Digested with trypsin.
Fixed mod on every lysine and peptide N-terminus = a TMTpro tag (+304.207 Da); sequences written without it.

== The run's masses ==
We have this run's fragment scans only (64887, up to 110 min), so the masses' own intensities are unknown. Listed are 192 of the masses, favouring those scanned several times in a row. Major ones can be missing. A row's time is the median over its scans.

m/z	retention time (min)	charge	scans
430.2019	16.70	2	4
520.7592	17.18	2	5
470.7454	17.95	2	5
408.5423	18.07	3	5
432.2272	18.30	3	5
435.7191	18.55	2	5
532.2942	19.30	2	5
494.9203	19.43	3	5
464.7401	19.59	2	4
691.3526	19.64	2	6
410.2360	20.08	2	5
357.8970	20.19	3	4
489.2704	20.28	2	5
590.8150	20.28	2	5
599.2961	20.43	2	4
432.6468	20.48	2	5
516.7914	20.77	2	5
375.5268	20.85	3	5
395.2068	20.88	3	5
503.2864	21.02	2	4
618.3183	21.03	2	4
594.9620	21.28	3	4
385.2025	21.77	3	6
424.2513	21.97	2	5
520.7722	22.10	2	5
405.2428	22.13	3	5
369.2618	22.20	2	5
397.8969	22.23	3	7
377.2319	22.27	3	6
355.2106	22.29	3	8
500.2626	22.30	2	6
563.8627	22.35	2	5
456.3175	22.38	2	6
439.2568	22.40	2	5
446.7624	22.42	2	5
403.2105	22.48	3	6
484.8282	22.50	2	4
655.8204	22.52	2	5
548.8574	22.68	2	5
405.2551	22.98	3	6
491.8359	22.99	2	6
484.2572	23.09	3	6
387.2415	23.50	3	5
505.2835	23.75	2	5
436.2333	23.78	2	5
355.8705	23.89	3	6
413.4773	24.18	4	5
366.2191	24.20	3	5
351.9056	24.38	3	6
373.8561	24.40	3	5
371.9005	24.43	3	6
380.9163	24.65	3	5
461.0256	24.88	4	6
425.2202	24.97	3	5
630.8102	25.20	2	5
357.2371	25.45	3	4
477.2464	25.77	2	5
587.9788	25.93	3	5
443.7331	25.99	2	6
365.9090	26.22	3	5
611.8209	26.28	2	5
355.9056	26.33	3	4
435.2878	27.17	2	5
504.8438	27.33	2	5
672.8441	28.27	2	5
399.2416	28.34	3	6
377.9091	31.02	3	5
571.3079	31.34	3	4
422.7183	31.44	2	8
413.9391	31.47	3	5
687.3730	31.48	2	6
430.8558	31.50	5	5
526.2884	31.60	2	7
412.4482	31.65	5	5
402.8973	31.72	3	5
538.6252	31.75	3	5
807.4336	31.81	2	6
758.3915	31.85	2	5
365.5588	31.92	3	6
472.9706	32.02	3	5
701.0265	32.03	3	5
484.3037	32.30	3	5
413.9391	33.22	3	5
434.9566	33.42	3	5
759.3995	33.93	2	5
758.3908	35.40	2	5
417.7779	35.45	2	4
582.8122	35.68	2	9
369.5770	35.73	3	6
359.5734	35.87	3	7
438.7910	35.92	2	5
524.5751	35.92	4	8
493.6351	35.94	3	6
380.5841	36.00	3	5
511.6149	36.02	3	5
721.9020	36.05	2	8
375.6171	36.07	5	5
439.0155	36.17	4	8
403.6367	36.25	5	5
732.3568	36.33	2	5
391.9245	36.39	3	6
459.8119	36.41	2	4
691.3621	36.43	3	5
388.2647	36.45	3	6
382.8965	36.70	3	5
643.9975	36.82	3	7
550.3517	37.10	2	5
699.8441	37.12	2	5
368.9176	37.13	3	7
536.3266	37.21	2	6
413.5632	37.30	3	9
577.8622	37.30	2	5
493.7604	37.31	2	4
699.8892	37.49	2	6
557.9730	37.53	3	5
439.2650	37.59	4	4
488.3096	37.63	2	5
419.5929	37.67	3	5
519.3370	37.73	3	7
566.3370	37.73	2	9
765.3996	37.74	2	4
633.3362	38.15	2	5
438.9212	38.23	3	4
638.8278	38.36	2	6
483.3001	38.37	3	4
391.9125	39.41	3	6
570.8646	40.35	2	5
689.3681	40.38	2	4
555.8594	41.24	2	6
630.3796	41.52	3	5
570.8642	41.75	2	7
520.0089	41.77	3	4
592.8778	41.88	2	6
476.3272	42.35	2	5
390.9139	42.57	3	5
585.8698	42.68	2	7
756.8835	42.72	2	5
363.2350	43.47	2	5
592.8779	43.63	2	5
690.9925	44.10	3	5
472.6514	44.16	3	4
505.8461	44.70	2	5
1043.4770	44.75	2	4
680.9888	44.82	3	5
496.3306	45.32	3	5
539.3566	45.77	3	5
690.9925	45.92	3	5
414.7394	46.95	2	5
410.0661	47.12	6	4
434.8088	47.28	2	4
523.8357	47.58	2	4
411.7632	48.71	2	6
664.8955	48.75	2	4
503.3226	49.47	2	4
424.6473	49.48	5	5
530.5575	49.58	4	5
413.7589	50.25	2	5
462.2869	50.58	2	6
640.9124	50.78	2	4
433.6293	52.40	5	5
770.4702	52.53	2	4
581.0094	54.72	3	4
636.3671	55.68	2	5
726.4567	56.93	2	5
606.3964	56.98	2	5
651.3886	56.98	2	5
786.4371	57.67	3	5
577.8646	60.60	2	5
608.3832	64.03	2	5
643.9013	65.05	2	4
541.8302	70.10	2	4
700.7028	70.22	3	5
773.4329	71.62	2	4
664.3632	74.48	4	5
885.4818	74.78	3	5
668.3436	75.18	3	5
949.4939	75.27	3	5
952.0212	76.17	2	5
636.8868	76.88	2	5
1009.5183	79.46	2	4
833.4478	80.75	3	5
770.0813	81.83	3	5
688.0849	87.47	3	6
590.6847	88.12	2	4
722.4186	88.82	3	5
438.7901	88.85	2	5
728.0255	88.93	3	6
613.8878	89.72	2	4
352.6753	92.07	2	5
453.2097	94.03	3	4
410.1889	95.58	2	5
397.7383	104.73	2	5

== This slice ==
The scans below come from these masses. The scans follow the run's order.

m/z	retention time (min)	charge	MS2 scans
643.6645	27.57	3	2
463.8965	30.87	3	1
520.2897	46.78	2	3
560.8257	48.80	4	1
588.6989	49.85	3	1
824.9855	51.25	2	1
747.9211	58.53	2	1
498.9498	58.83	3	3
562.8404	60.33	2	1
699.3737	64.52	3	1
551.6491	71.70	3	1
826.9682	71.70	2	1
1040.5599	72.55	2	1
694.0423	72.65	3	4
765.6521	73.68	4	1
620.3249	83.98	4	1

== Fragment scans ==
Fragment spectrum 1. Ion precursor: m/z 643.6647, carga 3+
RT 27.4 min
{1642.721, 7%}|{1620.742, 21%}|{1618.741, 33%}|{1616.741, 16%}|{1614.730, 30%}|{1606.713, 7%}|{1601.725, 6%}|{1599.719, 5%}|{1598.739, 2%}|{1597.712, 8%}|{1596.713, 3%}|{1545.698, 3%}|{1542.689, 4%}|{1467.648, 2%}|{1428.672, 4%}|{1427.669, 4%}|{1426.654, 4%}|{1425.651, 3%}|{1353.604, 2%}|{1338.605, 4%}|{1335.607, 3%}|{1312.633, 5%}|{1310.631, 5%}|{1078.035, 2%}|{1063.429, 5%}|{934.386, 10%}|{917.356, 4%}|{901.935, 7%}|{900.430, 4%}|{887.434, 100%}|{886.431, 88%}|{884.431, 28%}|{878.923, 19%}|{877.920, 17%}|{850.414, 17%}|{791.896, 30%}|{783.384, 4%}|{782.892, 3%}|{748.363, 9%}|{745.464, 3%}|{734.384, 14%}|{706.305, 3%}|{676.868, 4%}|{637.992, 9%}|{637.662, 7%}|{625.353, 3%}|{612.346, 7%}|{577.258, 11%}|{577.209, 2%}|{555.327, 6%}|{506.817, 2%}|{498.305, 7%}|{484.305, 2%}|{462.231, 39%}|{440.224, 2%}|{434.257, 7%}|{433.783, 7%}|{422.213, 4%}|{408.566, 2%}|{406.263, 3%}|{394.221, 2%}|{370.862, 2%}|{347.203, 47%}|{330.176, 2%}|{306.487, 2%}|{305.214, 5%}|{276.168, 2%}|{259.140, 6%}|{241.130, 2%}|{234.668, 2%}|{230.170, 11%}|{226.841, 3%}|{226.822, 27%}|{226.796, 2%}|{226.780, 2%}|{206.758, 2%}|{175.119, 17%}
Best candidate: EKENNEDDATR
Confidence in the match: near certain, 99%
What each peak is:
- y1, 175.119
- y2-NH3, 259.140
- y2, 276.168
- cleaved tag, 305.214
- y3-NH3, 330.176
- y3, 347.203
- a1, 406.263
- b2 2+, 433.783
- b1, 434.257
- y4, 462.231
- b3 2+, 498.305
- b4 2+, 555.327
- y5, 577.258
- b5 2+, 612.346
- precursor-H2O 3+, 637.662
- precursor-NH3 3+, 637.992
- b6 2+, 676.868
- y6, 706.305
- b7 2+, 734.384
- y10 2+, 748.363
- b8-H2O 2+, 782.892
- b8-NH3 2+, 783.384
- b8 2+, 791.896
- y8-NH3, 917.356
- y8, 934.386
- y9, 1063.429

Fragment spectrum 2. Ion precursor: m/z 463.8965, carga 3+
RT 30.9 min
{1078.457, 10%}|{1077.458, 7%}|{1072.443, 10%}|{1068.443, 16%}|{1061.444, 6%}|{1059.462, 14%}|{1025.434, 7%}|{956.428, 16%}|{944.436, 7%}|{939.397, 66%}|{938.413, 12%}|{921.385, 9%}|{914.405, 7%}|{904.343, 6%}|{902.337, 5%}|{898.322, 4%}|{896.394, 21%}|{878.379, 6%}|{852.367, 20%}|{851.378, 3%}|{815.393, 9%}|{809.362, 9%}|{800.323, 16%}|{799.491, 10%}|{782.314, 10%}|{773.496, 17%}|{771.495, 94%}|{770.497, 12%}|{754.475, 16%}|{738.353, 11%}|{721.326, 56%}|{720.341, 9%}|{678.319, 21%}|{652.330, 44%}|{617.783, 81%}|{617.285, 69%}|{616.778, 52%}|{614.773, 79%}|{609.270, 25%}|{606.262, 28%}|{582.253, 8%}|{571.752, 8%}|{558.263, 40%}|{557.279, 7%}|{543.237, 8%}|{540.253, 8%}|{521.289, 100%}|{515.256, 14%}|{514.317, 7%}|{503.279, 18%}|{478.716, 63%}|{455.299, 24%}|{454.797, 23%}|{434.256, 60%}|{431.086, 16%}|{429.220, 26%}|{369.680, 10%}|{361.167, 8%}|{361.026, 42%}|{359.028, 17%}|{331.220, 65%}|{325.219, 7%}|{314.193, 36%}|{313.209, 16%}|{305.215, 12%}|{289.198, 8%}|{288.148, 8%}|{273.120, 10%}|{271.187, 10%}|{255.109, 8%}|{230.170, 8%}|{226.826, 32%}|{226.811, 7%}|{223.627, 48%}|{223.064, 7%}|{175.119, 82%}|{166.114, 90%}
Best candidate: ESMYEDRR
Confidence in the match: near certain, 99%
What each peak is:
- y2 2+, 166.114
- y1, 175.119
- y3 2+, 223.627
- y4 2+, 288.148
- cleaved tag, 305.215
- y2-H2O, 313.209
- y2-NH3, 314.193
- y2, 331.220
- y5-NH3 2+, 361.167
- y5 2+, 369.680
- y3-NH3, 429.220
- b1, 434.256
- y7 2+, 478.716
- b2-H2O, 503.279
- b2, 521.289
- y4-H2O, 557.279
- y4-NH3, 558.263
- b3, 652.330
- y5-H2O, 720.341
- y5-NH3, 721.326
- y5, 738.353
- b4, 815.393
- y6-H2O, 851.378
- y6-NH3, 852.367
- y7-H2O, 938.413
- y7-NH3, 939.397
- b5, 944.436
- y7, 956.428
- b6, 1059.462

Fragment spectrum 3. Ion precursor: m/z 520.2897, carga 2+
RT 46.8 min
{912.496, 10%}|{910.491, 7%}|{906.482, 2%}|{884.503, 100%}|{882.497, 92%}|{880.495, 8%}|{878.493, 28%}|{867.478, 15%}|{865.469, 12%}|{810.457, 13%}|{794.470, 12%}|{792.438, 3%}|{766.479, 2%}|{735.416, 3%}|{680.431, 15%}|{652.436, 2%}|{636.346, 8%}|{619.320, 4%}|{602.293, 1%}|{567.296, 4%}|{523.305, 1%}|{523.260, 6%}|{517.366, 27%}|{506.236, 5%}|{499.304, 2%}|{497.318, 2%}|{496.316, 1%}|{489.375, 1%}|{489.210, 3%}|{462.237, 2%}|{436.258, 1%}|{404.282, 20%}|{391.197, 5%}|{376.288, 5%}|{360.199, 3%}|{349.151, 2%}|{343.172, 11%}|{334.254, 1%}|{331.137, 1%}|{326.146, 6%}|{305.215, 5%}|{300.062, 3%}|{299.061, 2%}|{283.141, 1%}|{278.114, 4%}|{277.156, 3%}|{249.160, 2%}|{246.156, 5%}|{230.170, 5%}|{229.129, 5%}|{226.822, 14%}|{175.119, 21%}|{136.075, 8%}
Best candidate: none found

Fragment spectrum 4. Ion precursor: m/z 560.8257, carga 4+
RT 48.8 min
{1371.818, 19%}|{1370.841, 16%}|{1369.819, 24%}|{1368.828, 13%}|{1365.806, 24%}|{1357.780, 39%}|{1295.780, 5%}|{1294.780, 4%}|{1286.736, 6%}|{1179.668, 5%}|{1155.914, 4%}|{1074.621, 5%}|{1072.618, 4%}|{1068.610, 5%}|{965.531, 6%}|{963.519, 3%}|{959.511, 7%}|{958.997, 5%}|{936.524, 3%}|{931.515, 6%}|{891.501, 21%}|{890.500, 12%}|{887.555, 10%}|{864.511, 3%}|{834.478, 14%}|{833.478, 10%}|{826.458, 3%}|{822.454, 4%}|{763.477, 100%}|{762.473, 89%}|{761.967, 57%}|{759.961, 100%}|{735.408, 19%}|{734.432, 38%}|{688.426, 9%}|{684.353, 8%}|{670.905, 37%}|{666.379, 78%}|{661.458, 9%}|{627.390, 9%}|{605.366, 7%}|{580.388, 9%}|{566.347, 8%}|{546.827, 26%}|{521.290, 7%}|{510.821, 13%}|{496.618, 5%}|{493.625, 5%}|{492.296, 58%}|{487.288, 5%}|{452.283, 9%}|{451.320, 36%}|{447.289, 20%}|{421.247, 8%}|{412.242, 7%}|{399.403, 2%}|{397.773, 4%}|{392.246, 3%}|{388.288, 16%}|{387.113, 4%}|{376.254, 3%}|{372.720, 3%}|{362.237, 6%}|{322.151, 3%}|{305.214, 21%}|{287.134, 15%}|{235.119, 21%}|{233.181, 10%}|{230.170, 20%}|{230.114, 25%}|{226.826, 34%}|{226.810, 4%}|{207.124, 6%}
Best candidate: FVDPHSSKPADK
Confidence in the match: near certain, 99%
What each peak is:
- cleaved tag, 305.214
- y1, 451.320
- b1, 452.283
- y2, 566.347
- y6 2+, 627.390
- b3, 666.379
- y7 2+, 670.905
- y4, 734.432

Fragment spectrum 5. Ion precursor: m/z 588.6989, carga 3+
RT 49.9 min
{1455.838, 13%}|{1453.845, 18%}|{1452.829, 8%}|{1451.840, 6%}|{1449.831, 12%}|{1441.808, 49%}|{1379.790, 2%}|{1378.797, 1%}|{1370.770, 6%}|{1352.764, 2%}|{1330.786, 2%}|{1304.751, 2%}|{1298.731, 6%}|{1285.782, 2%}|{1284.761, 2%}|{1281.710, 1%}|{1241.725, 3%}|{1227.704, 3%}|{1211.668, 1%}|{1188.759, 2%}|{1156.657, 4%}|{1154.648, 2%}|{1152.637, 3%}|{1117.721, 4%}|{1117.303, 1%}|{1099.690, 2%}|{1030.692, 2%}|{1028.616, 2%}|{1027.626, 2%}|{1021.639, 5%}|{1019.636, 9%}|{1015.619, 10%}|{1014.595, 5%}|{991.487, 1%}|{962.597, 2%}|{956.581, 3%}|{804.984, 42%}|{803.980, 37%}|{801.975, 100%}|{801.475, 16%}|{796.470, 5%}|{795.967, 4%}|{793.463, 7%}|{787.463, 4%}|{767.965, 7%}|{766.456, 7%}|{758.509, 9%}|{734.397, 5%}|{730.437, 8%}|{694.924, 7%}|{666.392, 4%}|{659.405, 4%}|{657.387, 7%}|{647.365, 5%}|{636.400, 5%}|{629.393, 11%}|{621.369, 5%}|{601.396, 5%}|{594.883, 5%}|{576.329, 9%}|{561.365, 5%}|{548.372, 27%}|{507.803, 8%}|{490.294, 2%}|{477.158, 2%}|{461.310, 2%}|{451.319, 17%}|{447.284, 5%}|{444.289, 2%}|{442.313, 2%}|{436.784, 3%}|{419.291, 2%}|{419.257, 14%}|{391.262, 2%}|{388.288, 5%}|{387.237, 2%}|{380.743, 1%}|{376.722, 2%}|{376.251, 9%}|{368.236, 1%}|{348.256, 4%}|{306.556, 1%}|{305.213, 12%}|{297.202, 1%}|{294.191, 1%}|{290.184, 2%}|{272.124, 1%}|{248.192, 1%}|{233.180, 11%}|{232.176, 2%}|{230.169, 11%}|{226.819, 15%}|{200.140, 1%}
Best candidate: AAEASFKK
Confidence in the match: very likely, 90%
What each peak is:
- cleaved tag, 305.213
- a1, 348.256
- b1, 376.251
- a2, 419.291
- y2 2+, 442.313
- b2, 447.284
- y1, 451.319
- b3, 576.329
- y5 2+, 594.883
- b4, 647.365
- b7 2+, 657.387
- y6 2+, 659.405
- y7 2+, 694.924
- b5, 734.397
- y3, 1030.692
- y4, 1117.721
- y5, 1188.759

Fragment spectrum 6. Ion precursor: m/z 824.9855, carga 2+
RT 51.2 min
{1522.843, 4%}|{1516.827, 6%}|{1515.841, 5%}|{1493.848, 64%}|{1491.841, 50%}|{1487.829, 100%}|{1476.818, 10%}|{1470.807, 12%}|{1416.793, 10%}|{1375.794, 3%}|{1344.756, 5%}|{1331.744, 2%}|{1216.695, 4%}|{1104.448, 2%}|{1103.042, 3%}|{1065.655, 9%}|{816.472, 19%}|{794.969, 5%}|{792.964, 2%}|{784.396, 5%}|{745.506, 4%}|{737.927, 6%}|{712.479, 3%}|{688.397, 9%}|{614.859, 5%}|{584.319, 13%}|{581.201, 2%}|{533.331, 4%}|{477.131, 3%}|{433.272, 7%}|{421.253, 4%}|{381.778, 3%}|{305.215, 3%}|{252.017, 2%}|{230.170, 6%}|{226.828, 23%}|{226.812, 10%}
Best candidate: QKAEYFVR
Confidence in the match: near certain, 99%
What each peak is:
- cleaved tag, 305.215
- y3, 421.253
- b1, 433.272
- b4 2+, 533.331
- y4, 584.319
- b5 2+, 614.859
- b6 2+, 688.397
- b7 2+, 737.927
- y6, 784.396
- precursor-NH3 2+, 816.472
- b4, 1065.655
- y7, 1216.695
- b6, 1375.794

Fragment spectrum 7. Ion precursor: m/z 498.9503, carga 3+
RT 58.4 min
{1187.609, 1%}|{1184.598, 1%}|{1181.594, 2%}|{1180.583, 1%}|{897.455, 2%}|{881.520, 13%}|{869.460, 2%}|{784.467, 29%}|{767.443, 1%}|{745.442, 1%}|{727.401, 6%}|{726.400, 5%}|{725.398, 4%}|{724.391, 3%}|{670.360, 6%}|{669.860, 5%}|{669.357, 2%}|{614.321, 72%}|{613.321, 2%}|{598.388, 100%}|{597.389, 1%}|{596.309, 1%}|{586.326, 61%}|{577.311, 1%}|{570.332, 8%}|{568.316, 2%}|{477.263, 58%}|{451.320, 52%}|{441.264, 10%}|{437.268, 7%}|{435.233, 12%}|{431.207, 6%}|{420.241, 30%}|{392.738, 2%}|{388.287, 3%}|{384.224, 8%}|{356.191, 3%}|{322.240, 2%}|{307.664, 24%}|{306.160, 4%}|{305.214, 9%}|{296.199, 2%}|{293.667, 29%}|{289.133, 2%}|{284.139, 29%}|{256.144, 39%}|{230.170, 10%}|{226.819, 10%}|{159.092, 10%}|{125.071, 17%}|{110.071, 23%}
Best candidate: DGHPWFK
Confidence in the match: near certain, 99%
What each peak is:
- Imm-H, 110.071
- Imm-W, 159.092
- int(PW-CO), 256.144
- int(PW), 284.139
- cleaved tag, 305.214
- b3 2+, 307.664
- b4 2+, 356.191
- y3-NH3 2+, 384.224
- y3 2+, 392.738
- b1, 420.241
- int(PWF), 431.207
- y4 2+, 441.264
- y1, 451.320
- b2, 477.263
- a3, 586.326
- b3-H2O, 596.309
- y2, 598.388
- b3, 614.321
- y3-NH3, 767.443
- y3, 784.467
- a5, 869.460
- y4, 881.520
- b5, 897.455

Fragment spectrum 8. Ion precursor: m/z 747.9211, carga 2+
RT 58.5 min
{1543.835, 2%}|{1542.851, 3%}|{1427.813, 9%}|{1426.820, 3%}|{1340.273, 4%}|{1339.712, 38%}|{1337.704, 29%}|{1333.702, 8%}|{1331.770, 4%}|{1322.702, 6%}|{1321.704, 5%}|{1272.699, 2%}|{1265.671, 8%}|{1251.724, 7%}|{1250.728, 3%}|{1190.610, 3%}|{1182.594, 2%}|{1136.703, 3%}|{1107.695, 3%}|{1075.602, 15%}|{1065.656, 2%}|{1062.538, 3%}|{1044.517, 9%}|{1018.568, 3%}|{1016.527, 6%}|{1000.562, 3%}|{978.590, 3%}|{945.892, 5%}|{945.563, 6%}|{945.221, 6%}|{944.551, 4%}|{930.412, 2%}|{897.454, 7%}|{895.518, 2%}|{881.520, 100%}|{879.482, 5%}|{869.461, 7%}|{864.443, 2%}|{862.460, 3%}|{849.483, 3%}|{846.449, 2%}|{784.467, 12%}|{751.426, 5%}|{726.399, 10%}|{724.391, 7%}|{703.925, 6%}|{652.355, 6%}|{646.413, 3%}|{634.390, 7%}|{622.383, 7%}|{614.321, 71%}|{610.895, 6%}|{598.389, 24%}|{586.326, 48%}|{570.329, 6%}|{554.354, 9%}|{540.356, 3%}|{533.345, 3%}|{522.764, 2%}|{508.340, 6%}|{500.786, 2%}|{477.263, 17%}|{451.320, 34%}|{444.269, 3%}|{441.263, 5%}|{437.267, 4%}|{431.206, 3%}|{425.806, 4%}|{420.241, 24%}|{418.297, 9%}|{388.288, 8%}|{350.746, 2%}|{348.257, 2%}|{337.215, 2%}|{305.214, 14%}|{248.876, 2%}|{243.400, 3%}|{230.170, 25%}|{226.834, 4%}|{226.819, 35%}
The same neutral mass as scan 7, at another charge and at about the same time. The peaks in common include scan 7's b2, b3, b5, y1, y2, y3, y4 and y4 2+.
Best candidate: DGHPWFK
Confidence in the match: near certain, 99%
What each peak is:
- cleaved tag, 305.214
- b1, 420.241
- int(PWF), 431.206
- y4 2+, 441.263
- y1, 451.320
- b2, 477.263
- b6 2+, 522.764
- a3, 586.326
- y2, 598.389
- b3, 614.321
- y3, 784.467
- a5, 869.461
- y4, 881.520
- b5, 897.454
- a6, 1016.527
- b6, 1044.517
- y6, 1075.602

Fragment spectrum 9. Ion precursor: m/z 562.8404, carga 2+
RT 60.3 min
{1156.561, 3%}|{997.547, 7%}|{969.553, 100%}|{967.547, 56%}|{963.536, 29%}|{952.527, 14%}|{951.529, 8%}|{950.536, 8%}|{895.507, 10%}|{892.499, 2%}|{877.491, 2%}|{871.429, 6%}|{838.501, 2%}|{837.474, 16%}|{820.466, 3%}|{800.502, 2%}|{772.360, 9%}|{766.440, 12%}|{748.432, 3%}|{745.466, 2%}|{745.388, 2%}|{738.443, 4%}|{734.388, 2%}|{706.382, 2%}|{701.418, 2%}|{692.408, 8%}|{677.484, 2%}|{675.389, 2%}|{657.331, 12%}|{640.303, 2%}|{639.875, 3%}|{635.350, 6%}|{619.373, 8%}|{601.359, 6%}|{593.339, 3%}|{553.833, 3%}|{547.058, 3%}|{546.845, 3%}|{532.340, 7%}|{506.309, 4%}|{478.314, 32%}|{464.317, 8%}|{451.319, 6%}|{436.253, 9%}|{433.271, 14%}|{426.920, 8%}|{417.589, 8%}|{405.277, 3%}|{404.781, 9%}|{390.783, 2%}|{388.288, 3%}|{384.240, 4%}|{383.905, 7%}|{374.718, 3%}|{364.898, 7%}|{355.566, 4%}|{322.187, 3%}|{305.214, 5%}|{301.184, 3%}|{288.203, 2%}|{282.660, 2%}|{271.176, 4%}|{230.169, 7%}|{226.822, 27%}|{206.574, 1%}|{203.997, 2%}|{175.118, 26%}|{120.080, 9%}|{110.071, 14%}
Best candidate: QVSFALR
Confidence in the match: near certain, 99%
What each peak is:
- Imm-F, 120.080
- y1, 175.118
- y2-NH3, 271.176
- y2, 288.203
- cleaved tag, 305.214
- a1, 405.277
- b1, 433.271
- y4, 506.309
- b2, 532.340
- precursor-H2O 2+, 553.833
- y5, 593.339
- b3-H2O, 601.359
- b3, 619.373
- y6, 692.408
- a4, 738.443
- b4-H2O, 748.432
- b4, 766.440
- b5, 837.474

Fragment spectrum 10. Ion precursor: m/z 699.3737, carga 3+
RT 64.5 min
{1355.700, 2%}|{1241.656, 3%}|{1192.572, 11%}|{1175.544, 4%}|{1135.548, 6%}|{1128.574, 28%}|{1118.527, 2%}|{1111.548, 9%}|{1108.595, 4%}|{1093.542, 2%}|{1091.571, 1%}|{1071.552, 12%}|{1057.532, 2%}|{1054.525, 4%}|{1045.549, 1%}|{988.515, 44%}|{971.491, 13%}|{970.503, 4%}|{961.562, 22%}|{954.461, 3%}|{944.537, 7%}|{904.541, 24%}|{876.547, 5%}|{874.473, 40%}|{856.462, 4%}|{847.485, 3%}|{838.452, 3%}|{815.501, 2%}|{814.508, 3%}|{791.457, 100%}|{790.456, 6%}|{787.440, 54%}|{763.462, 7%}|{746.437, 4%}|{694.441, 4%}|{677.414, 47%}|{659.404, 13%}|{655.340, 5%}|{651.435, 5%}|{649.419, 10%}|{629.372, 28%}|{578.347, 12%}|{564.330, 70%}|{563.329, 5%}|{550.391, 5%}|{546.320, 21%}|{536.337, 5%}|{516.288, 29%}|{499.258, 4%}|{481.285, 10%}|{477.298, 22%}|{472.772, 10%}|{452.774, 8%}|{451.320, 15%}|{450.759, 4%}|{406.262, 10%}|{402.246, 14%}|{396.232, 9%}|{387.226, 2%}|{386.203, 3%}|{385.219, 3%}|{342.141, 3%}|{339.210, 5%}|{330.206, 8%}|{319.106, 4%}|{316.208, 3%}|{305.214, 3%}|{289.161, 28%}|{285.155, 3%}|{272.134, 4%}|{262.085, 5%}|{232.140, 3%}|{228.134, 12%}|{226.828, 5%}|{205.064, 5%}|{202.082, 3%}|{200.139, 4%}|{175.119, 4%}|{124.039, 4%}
Best candidate: TASINLGM[Oxidation]NSSALNIGGR
Confidence in the match: near certain, 99%
What each peak is:
- y1, 175.119
- int(IN-CO), 200.139
- int(NS), 202.082
- int(GM[Oxidation]), 205.064
- int(IN), 228.134
- y2, 232.140
- int(M[Oxidation]N), 262.085
- y3-NH3, 272.134
- int(NLG), 285.155
- y3, 289.161
- cleaved tag, 305.214
- int(GM[Oxidation]N), 319.106
- y4-NH3, 385.219
- int(ASIN), 386.203
- y4, 402.246
- b1, 406.262
- b2, 477.298
- y5-NH3, 499.258
- y5, 516.288
- a3, 536.337
- b3-H2O, 546.320
- b3, 564.330
- y6, 629.372
- a4, 649.419
- b4-H2O, 659.404
- b4, 677.414
- a5, 763.462
- y8, 787.440
- b5, 791.457
- y9-H2O, 856.462
- y9, 874.473
- a6, 876.547
- b6, 904.541
- b7-NH3, 944.537
- b7, 961.562
- y10-H2O, 970.503
- y10-NH3, 971.491
- y10, 988.515
- y11-CH4SO, 1071.552
- b8-NH3, 1091.571
- b8, 1108.595
- y11-NH3, 1118.527
- y12-CH4SO, 1128.574
- y11, 1135.548
- y12-NH3, 1175.544
- y12, 1192.572
- y13-CH4SO, 1241.656
- y14-CH4SO, 1355.700
Probably co-isolated: TATPATASQFYTVK/3 at m/z 698.73, with y1 451.320, y2 550.391, b3 578.347, y3 651.435, b5 746.437, b6 847.485

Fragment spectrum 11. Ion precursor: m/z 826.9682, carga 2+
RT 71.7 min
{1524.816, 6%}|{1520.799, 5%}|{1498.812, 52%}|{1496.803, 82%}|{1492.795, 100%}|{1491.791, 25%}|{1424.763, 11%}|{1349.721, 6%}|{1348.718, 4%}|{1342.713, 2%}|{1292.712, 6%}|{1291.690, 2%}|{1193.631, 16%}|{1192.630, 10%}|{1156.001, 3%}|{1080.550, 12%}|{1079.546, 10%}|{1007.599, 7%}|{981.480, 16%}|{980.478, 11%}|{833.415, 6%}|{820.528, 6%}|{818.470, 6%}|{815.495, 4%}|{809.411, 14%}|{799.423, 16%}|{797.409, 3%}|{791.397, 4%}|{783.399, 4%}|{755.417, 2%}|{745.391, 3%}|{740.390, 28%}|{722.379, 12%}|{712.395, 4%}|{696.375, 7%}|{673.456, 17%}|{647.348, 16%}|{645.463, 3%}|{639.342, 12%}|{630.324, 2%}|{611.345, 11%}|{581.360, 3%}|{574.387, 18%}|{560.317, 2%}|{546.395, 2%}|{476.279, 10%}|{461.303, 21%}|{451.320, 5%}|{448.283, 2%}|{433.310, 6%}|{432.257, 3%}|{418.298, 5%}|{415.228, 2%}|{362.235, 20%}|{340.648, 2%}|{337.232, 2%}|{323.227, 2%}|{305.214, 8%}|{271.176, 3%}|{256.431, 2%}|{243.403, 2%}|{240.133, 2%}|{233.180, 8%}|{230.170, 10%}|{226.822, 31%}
Best candidate: GVLVFGESQGSLR
Confidence in the match: near certain, 99%
What each peak is:
- y2-NH3, 271.176
- cleaved tag, 305.214
- b1, 362.235
- y4-NH3, 415.228
- y4, 432.257
- a2, 433.310
- b2, 461.303
- a3, 546.395
- y5, 560.317
- b3, 574.387
- y6-NH3, 630.324
- a4, 645.463
- y6, 647.348
- b4, 673.456
- b5, 820.528
- y8, 833.415
- y9, 980.478
- y10, 1079.546
- y10 iso1, 1080.550
- y11, 1192.630
- y12, 1291.690

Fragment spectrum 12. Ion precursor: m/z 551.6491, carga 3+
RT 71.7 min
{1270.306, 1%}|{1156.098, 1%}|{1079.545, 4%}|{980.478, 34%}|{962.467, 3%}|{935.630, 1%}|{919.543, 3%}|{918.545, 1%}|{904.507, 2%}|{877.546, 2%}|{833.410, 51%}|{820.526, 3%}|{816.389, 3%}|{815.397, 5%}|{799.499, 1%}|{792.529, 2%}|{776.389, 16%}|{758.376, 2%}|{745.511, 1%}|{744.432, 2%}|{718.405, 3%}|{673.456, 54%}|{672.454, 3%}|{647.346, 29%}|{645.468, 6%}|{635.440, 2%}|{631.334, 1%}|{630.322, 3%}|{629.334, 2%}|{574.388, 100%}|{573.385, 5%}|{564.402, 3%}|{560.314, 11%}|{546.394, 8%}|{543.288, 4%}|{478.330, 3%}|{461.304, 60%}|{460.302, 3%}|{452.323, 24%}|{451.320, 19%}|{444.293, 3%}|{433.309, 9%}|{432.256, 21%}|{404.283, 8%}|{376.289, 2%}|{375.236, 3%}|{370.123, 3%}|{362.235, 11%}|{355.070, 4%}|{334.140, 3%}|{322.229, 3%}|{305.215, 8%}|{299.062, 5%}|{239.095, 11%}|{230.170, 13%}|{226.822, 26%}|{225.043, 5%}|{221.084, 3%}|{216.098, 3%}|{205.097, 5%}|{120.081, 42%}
Same neutral mass as scan 11, at another charge and at about the same time. Recurring here: that scan's b4, b5, y4, y5, y6, y8, y9 and y10.
Best candidate: GVLVFGESQGSLR
Confidence in the match: near certain, 99%
What each peak is:
- Imm-F, 120.081
- int(FG), 205.097
- int(SQ), 216.098
- cleaved tag, 305.215
- int(FGE), 334.140
- b1, 362.235
- y3, 375.236
- y4, 432.256
- a2, 433.309
- b2, 461.304
- y5-NH3, 543.288
- a3, 546.394
- y5, 560.314
- b3, 574.388
- y6-H2O, 629.334
- y6-NH3, 630.322
- y6, 647.346
- b4, 673.456
- y7-H2O, 758.376
- y7, 776.389
- a5, 792.529
- y8-H2O, 815.397
- y8-NH3, 816.389
- b5, 820.526
- y8, 833.410
- b6, 877.546
- y9-H2O, 962.467
- y9, 980.478
- y10, 1079.545

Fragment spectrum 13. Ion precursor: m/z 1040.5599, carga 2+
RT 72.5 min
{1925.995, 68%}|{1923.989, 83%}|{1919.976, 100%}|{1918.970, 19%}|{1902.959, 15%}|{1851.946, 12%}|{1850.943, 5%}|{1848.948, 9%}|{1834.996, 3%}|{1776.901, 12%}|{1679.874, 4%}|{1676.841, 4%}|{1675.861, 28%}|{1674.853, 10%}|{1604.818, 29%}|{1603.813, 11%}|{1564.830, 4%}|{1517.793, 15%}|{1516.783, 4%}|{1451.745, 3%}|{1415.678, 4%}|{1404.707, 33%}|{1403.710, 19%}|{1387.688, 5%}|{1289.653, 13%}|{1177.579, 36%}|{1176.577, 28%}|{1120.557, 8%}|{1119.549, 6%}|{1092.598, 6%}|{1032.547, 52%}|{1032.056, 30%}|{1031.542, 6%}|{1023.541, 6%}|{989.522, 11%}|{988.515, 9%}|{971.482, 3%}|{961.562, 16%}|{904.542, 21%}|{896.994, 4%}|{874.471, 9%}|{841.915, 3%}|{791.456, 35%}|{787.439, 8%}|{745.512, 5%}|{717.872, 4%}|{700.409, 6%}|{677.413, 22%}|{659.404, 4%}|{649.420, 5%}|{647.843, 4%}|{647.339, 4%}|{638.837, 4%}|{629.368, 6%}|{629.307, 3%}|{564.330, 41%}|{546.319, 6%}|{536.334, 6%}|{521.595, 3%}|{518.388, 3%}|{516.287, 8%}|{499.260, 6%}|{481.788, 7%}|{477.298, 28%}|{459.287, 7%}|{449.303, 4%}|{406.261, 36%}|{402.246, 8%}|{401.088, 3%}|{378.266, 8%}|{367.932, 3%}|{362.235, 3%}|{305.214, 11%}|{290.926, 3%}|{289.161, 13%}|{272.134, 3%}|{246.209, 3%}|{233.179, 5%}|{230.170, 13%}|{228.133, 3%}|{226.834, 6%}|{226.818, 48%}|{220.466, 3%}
Relative to scan 10, this peptide measures about 15.99 Da lighter. Recurring here: scan 10's b7, y3, y4, y5, y6, y8, y9 and y10. Moved by the same mass: scan 10's b8 to 1092.598, y11 to 1119.549, y12 to 1176.577.
Best candidate: TASINLGMNSSALNIGGR
Confidence in the match: near certain, 99%
What each peak is:
- int(IGG), 228.133
- y3-NH3, 272.134
- y3, 289.161
- cleaved tag, 305.214
- a1, 378.266
- y4, 402.246
- b1, 406.261
- a2, 449.303
- b2-H2O, 459.287
- b2, 477.298
- y5-NH3, 499.260
- y5, 516.287
- a3, 536.334
- b3-H2O, 546.319
- b3, 564.330
- y6, 629.368
- a4, 649.420
- b4-H2O, 659.404
- b4, 677.413
- y7, 700.409
- y8, 787.439
- b5, 791.456
- y9, 874.471
- b6, 904.542
- b7, 961.562
- y10-NH3, 971.482
- y10, 988.515
- precursor-H2O 2+, 1031.542
- b8, 1092.598
- y11, 1119.549
- y12, 1176.577
- y12 iso1, 1177.579
- y13, 1289.653
- y14, 1403.710
- y14 iso1, 1404.707
- b12, 1451.745
- y15, 1516.783
- b13, 1564.830
- y16, 1603.813
- y17, 1674.853

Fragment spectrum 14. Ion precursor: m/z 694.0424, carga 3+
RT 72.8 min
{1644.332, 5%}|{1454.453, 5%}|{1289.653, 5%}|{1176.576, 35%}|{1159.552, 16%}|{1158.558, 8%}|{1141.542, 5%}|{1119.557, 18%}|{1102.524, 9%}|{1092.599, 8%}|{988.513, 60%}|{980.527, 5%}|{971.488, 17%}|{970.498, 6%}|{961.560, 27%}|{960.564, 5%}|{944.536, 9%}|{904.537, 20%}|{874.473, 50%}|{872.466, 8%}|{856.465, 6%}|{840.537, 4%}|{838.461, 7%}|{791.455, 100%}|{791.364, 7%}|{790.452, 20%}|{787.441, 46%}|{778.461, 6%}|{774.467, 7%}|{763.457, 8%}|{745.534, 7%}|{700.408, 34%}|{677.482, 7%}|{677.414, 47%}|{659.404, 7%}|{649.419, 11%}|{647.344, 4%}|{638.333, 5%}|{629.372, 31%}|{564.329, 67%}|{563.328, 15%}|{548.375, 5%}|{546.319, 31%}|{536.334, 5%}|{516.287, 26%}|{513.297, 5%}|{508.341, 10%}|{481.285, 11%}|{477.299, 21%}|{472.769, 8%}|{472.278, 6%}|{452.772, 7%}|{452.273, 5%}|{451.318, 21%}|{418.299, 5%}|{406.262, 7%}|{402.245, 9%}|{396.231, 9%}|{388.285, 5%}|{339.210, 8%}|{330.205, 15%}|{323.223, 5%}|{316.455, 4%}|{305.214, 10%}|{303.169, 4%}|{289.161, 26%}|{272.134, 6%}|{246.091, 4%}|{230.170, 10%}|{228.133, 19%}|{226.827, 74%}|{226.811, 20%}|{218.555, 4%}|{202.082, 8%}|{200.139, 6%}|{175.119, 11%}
The same neutral mass as scan 13, at another charge and at about the same time. The peaks in common include that scan's y6, y7, y8, y9, y10, y11, y12 and y13.
Best candidate: TASINLGMNSSALNIGGR
Confidence in the match: near certain, 99%
What each peak is:
- y1, 175.119
- int(IN-CO), 200.139
- int(NS), 202.082
- int(IN), 228.133
- int(MN), 246.091
- y3-NH3, 272.134
- y3, 289.161
- cleaved tag, 305.214
- y4, 402.245
- b1, 406.262
- b2, 477.299
- y5, 516.287
- a3, 536.334
- b3-H2O, 546.319
- b3, 564.329
- y6, 629.372
- a4, 649.419
- b4-H2O, 659.404
- b4, 677.414
- y7, 700.408
- a5, 763.457
- y8, 787.441
- b5, 791.455
- y9-H2O, 856.465
- y9, 874.473
- b6, 904.537
- b7-NH3, 944.536
- b7, 961.560
- y10-H2O, 970.498
- y10-NH3, 971.488
- y10, 988.513
- b8, 1092.599
- y11-NH3, 1102.524
- y11, 1119.557
- y12-H2O, 1158.558
- y12-NH3, 1159.552
- y12, 1176.576
- y13, 1289.653

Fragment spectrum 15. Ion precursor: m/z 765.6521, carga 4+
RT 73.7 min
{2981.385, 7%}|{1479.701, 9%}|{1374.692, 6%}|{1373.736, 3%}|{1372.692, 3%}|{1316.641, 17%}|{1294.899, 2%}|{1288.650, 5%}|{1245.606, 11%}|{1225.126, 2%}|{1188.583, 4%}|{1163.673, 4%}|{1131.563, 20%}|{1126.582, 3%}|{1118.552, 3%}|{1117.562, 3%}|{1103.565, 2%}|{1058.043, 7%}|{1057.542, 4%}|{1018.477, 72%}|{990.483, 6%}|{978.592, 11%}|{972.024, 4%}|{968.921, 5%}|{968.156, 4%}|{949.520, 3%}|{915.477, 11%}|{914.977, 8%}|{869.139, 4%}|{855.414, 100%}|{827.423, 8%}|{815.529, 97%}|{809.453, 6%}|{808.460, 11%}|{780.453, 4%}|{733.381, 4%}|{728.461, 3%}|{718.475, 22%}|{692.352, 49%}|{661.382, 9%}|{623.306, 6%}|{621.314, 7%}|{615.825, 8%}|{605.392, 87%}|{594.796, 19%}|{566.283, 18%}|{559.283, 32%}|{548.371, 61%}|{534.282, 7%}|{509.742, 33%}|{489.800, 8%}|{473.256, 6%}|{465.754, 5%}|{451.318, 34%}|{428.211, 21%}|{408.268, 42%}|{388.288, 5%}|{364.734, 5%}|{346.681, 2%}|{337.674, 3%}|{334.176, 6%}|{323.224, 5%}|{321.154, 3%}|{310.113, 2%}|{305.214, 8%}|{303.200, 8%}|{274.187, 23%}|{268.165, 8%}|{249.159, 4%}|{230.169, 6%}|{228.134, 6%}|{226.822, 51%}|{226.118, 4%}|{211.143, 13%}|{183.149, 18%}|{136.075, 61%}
Best candidate: NDSAYYIGGAYPLGPKTYLGLAM[Oxidation]
Confidence in the match: toss-up, 50%
Alternative assignments: NDSAYYIGGAYPLGP[Oxidation]KTYLGLAM, long shot, 20%; NDSAYYIGGAYP[Oxidation]LGPKTYLGLAM, long shot, 20%
Positional isomers that this scan does not fully resolve.
What each peak is, taking the likeliest candidate:
- Imm-Y, 136.075
- int(IGG), 228.134
- int(PLG), 268.165
- cleaved tag, 305.214
- int(YIG), 334.176
- b2, 534.282
- b3, 621.314
- b4, 692.352
- a5, 827.423
- b5, 855.414
- a6, 990.483
- b6, 1018.477
- a7, 1103.565
- b7, 1131.563
- b8, 1188.583
- b9, 1245.606
- a10, 1288.650
- b10, 1316.641
- b11, 1479.701

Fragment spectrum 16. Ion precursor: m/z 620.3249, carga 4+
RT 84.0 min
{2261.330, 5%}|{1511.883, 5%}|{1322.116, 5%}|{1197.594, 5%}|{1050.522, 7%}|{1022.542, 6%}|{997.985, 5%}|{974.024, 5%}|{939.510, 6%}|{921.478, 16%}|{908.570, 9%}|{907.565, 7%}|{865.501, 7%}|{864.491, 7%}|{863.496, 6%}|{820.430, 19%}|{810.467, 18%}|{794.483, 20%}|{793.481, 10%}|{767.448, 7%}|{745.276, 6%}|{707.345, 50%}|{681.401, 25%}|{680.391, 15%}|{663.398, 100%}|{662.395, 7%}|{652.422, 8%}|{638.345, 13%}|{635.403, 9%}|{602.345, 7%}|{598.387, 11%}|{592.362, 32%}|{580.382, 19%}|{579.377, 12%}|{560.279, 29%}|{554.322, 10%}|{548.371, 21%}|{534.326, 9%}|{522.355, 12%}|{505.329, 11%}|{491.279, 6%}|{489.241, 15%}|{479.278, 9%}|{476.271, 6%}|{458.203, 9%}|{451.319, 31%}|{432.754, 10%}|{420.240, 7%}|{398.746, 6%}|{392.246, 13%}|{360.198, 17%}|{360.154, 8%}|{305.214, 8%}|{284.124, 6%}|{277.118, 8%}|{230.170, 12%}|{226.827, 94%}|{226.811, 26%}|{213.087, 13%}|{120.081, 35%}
Best candidate: none found

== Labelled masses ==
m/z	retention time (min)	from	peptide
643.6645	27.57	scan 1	EKENNEDDATR
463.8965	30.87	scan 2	ESMYEDRR
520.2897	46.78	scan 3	unlabelled
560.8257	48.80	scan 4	FVDPHSSKPADK
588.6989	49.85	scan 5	AAEASFKK
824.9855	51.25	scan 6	QKAEYFVR
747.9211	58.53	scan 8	DGHPWFK
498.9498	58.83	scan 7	DGHPWFK
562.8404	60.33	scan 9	QVSFALR
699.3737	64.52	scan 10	TASINLGM[Oxidation]NSSALNIGGR
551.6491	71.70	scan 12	GVLVFGESQGSLR
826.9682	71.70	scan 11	GVLVFGESQGSLR
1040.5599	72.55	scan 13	TASINLGMNSSALNIGGR
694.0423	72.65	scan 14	TASINLGMNSSALNIGGR
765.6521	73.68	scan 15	NDSAYYIGGAYPLGPKTYLGLAM[Oxidation] (site uncertain)
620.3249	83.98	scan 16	unlabelled